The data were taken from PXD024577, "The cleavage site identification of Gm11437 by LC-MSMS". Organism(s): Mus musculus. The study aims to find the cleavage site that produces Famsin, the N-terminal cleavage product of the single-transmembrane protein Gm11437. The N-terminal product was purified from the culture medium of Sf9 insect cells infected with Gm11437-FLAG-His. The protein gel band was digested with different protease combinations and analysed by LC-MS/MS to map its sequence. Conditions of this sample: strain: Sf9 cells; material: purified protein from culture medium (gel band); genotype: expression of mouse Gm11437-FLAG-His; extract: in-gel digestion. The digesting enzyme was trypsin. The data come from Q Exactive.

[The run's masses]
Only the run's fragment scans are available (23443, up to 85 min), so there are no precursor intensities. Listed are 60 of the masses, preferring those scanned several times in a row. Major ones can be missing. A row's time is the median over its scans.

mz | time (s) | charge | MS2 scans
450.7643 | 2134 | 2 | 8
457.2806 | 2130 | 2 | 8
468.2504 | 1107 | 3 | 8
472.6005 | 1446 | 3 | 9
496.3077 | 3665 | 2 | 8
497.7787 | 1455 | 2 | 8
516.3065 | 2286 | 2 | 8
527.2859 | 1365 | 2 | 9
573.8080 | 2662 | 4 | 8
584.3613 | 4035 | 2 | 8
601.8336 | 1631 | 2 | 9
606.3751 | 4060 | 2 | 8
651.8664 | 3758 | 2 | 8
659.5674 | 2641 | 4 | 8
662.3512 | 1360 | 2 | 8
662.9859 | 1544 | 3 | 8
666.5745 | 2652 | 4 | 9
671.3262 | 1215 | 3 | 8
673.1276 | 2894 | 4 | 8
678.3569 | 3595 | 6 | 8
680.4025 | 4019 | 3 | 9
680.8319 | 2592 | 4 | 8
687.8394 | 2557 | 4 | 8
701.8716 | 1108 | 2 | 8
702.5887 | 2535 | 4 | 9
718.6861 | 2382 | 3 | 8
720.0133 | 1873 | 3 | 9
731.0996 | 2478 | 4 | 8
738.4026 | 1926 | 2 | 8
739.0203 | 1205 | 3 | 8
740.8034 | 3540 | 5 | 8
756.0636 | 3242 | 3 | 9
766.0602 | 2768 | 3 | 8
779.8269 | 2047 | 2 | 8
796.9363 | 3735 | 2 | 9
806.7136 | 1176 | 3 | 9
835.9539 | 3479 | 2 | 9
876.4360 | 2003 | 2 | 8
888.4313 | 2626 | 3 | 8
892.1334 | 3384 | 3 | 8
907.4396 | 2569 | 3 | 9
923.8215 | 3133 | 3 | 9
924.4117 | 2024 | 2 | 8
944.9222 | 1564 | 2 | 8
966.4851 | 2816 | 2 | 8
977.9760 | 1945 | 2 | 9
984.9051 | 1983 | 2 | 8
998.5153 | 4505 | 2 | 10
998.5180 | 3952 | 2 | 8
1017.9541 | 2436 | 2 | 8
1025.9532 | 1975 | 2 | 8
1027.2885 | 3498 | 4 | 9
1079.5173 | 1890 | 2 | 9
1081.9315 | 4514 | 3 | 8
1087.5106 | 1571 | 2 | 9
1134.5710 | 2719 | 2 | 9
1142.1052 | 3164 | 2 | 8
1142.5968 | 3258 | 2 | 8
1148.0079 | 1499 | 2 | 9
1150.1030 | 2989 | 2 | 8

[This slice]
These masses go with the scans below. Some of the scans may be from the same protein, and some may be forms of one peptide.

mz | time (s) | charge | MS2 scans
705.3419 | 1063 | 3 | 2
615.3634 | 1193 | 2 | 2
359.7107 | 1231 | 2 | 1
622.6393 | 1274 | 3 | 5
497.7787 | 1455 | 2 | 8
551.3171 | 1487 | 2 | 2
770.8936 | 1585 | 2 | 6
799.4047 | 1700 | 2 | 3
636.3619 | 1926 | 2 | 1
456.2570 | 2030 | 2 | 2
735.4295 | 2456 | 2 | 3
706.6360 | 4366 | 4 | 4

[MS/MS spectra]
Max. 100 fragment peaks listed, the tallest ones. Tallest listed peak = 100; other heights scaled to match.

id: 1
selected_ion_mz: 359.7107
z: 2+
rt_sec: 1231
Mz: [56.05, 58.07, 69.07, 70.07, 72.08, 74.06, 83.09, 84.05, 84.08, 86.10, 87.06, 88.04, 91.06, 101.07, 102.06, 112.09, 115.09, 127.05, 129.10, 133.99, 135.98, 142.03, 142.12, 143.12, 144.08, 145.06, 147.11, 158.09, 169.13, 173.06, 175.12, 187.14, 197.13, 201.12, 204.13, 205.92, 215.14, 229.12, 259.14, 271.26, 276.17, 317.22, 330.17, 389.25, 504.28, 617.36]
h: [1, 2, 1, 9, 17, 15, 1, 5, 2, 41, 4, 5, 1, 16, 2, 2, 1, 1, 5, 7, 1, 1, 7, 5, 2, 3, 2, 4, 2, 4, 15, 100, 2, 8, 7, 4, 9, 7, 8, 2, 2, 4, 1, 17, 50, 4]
Peak assignments: nothing assigned
Peptide candidates: not identified

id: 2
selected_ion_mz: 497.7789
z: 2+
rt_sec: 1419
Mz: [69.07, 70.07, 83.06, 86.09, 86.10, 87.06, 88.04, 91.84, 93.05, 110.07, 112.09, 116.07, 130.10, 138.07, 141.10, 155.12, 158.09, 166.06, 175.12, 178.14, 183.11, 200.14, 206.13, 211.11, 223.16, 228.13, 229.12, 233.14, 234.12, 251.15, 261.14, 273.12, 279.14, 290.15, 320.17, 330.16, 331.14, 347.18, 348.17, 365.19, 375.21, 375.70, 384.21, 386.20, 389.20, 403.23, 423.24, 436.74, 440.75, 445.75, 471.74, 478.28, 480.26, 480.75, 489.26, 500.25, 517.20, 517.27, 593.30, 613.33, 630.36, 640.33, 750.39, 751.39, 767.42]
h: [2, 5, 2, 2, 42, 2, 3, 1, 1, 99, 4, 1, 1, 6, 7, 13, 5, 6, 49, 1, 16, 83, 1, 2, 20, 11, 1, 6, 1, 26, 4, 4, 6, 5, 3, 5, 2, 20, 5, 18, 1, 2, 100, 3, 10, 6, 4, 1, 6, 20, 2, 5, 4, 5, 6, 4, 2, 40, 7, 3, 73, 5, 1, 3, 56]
Peak assignments: 175.12 y(1)+, 290.15 y(2)+, 403.23 y(3)+, 517.27 y(4)+, 630.36 y(5)+, 767.42 y(6)+, 384.21 y(6)++, 440.75 y(7)++, 228.13 b(2)+, 365.19 b(3)+, 478.28 b(4)+, 158.09 y(1)-NH3+, 273.12 y(2)-NH3+, 386.20 y(3)-NH3+, 500.25 y(4)-NH3+, 613.33 y(5)-NH3+, 750.39 y(6)-NH3+, 375.21 y(6)-H2O++, 375.70 y(6)-NH3++, 211.11 b(2)-NH3+, 347.18 b(3)-H2O+, 348.17 b(3)-NH3+, 87.06 a(1)+, 200.14 a(2)+, 489.26 precursor-NH3++, 223.16 internal IH-CO, 229.12 internal LD, 251.15 internal IH, 86.10 imm(L/I), 88.04 imm(D), 110.07 imm(H), 112.09 imm(R-NH3)
Peptide candidates:
  NIHLNLDR [confident]

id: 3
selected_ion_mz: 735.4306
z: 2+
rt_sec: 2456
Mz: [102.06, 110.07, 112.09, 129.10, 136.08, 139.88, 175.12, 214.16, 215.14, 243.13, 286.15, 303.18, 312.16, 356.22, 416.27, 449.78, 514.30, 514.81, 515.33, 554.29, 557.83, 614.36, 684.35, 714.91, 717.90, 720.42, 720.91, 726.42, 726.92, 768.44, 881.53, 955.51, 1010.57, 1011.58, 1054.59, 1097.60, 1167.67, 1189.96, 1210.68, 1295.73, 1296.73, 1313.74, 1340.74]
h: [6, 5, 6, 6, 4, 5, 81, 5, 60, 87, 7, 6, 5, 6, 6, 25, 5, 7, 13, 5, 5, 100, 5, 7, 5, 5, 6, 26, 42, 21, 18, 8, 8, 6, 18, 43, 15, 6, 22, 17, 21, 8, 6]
Peak assignments: 175.12 y(1)+, 303.18 y(2)+, 416.27 y(3)+, 515.33 y(4)+, 449.78 y(7)++, 514.30 y(8)++, 557.83 y(9)++, 614.36 y(10)++, 243.13 b(2)+, 356.22 b(3)+, 955.51 b(8)+, 1054.59 b(9)+, 1167.67 b(10)+, 1295.73 b(11)+, 286.15 y(2)-NH3+, 768.44 y(6)-NH3+, 881.53 y(7)-NH3+, 1010.57 y(8)-NH3+, 1097.60 y(9)-NH3+, 1210.68 y(10)-NH3+, 554.29 b(5)-H2O+, 215.14 a(2)+, 726.42 precursor-H2O++, 726.92 precursor-NH3++, 102.06 imm(E), 112.09 imm(R-NH3), 1296.73 b(11)+ M+1
Peptide candidates:
  IEISELNRVIQR [confident]

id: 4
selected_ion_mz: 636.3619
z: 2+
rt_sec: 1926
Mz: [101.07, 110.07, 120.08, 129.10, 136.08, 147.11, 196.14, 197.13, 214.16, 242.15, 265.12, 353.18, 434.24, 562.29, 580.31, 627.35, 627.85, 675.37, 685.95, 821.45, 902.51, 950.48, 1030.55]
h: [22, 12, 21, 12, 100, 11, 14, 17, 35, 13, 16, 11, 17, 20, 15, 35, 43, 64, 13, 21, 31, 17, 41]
Peak assignments: 434.24 y(4)+, 562.29 y(5)+, 675.37 y(6)+, 902.51 y(8)+, 1030.55 y(9)+, 242.15 b(2)+, 353.18 b(3)-NH3+, 580.31 b(5)-NH3+, 821.45 b(7)-NH3+, 101.07 a(1)+, 214.16 a(2)+, 627.35 precursor-H2O++, 627.85 precursor-NH3++
Peptide candidates:
  QLQNIIQATSR [probable]

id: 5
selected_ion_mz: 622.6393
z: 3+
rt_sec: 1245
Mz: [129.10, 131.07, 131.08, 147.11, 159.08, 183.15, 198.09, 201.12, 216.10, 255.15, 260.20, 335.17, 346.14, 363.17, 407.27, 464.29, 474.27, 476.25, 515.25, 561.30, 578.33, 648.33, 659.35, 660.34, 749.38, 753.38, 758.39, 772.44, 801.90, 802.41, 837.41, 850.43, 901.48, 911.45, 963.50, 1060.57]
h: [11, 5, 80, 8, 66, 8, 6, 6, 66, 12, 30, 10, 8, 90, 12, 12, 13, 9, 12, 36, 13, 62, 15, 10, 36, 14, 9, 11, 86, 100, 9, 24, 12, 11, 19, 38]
Peak assignments: nothing assigned
Peptide candidates: no confident match

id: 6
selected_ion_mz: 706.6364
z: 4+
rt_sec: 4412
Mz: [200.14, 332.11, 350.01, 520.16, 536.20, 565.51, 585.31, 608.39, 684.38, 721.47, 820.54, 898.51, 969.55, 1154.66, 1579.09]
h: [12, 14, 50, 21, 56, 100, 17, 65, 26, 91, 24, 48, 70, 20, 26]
Peak assignments: nothing assigned
Peptide candidates: unknown

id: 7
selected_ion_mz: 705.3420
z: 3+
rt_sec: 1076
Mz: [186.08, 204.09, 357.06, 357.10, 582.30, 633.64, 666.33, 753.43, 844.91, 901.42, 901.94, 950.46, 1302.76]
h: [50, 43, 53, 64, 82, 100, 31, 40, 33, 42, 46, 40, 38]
Peak assignments: nothing assigned
Peptide candidates: none found

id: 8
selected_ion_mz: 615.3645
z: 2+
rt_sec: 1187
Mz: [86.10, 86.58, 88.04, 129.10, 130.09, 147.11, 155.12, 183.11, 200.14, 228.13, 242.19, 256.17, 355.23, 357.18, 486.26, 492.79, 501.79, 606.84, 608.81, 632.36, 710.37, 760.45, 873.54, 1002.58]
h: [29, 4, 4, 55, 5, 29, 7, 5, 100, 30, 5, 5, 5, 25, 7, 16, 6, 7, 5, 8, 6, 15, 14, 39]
Peak assignments: 147.11 y(1)+, 632.36 y(5)+, 760.45 y(6)+, 873.54 y(7)+, 1002.58 y(8)+, 501.79 y(8)++, 228.13 b(2)+, 357.18 b(3)+, 129.10 y(1)-H2O+, 130.09 y(1)-NH3+, 492.79 y(8)-H2O++, 200.14 a(2)+, 606.84 precursor-NH3++, 242.19 internal IK, 486.26 internal EIKD, 86.10 imm(L/I), 88.04 imm(D)
Peptide candidates:
  NIEIKDELKK [confident]

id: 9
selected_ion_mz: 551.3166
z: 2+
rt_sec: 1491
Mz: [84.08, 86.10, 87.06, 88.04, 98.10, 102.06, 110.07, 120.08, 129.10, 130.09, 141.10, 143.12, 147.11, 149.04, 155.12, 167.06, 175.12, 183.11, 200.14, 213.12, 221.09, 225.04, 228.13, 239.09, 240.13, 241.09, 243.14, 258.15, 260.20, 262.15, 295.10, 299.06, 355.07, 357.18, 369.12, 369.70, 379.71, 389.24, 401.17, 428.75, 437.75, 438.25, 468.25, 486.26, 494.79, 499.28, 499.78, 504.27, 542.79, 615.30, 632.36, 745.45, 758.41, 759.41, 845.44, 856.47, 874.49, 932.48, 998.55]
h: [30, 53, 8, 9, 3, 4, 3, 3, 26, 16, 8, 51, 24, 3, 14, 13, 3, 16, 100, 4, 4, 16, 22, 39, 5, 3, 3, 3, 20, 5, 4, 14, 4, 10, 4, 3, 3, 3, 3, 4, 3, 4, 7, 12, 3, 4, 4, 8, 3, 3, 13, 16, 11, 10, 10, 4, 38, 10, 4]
Against scan 8, the neutral mass is about 128.10 Da lighter. The peaks in common include that scan's b(2)+, b(3)+ and y(1)+. Moved by the same mass, divided by the ion's charge: that scan's y(5)+ to 504.27 (y(4)+ here), y(6)+ to 632.36 (y(5)+ here), y(7)+ to 745.45 (y(6)+ here), y(8)+ to 874.49 (y(7)+ here), y(8)++ to 437.75 (y(7)++ here).
Peak assignments: 147.11 y(1)+, 260.20 y(2)+, 389.24 y(3)+, 504.27 y(4)+, 632.36 y(5)+, 745.45 y(6)+, 874.49 y(7)+, 437.75 y(7)++, 228.13 b(2)+, 357.18 b(3)+, 129.10 y(1)-H2O+, 130.09 y(1)-NH3+, 486.26 y(4)-H2O+, 856.47 y(7)-H2O+, 428.75 y(7)-H2O++, 87.06 a(1)+, 200.14 a(2)+, 542.79 precursor-NH3++, 243.14 internal IE, 84.08 imm(K-NH3), 86.10 imm(L/I), 88.04 imm(D), 102.06 imm(E)
Peptide candidates:
  NIEIKDELK [confident]

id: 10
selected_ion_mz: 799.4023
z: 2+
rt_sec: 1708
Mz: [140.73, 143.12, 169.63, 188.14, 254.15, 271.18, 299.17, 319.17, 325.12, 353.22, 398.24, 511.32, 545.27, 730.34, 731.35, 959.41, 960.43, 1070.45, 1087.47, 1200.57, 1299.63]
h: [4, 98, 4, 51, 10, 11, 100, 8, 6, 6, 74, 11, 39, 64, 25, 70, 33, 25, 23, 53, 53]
Peak assignments: 1087.47 y(9)+, 1200.57 y(10)+, 1299.63 y(11)+, 299.17 b(2)+, 398.24 b(3)+, 511.32 b(4)+, 1070.45 y(9)-NH3+, 143.12 a(1)+, 271.18 a(2)+
Peptide candidates:
  (+57.02)-LQVISDFDM(+15.99)TLSR [possible]

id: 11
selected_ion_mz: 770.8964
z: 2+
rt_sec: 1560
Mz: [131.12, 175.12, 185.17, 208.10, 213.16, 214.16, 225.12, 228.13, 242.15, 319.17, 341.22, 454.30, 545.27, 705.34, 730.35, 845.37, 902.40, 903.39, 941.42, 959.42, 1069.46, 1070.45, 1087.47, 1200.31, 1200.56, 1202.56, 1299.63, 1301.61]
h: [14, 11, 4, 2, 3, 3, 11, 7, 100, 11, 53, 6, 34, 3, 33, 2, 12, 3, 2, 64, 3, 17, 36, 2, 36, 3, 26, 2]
Peak assignments: 175.12 y(1)+, 1087.47 y(9)+, 1200.56 y(10)+, 1299.63 y(11)+, 242.15 b(2)+, 341.22 b(3)+, 454.30 b(4)+, 1069.46 y(9)-H2O+, 1070.45 y(9)-NH3+, 705.34 y(12)-H2O++, 225.12 b(2)-NH3+, 214.16 a(2)+, 185.17 internal VI-CO, 213.16 internal VI, 228.13 internal QV
Peptide candidates:
  LQVISDFDM(+15.99)TLSR [probable]

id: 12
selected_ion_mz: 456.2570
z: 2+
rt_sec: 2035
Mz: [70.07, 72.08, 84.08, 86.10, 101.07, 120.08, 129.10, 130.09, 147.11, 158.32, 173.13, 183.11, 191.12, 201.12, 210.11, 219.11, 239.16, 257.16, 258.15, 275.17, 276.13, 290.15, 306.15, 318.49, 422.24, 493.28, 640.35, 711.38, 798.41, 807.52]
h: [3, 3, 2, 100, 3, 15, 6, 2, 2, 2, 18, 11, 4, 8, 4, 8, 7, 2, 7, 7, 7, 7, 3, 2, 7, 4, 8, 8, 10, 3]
Peak assignments: 275.17 y(2)+, 422.24 y(3)+, 493.28 y(4)+, 640.35 y(5)+, 711.38 y(6)+, 798.41 y(7)+, 201.12 b(2)+, 257.16 y(2)-H2O+, 258.15 y(2)-NH3+, 183.11 b(2)-H2O+, 173.13 a(2)+, 191.12 internal AF-CO, 219.11 internal AF, 290.15 internal AFA, 306.15 internal SAF, 84.08 imm(K-NH3), 86.10 imm(L/I), 101.07 imm(Q), 120.08 imm(F)
Peptide candidates:
  LSAFAFKQ [confident]

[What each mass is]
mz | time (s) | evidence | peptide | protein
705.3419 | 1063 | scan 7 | unknown | -
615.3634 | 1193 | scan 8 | NIEIKDELKK | UPF0461 protein C5orf24 homolog (Q80X32)
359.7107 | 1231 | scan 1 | unknown | -
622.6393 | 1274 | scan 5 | unknown | -
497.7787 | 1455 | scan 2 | NIHLNLDR | Rbm8a
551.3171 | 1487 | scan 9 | NIEIKDELK | UPF0461 protein C5orf24 homolog (Q80X32)
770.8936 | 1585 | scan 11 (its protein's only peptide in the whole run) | LQVISDFDM(+15.99)TLSR | Nt5c3b (rests on one peptide)
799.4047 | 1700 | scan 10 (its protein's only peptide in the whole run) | (+57.02)-LQVISDFDM(+15.99)TLSR (only a guess) | Nt5c3b, if the peptide is right (rests on one peptide)
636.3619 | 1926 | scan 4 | QLQNIIQATSR | Dsp
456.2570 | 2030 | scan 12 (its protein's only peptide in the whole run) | LSAFAFKQ | Wdhd1 (rests on one peptide)
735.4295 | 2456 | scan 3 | IEISELNRVIQR | KRT1 of Homo sapiens (or a close relative), a contaminant
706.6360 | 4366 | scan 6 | unknown | -

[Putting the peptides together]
- Scans 8 and 9: 2 peptides of UPF0461 protein C5orf24 homolog (Q80X32). These scans cover residues 71-80 of its 188 residues.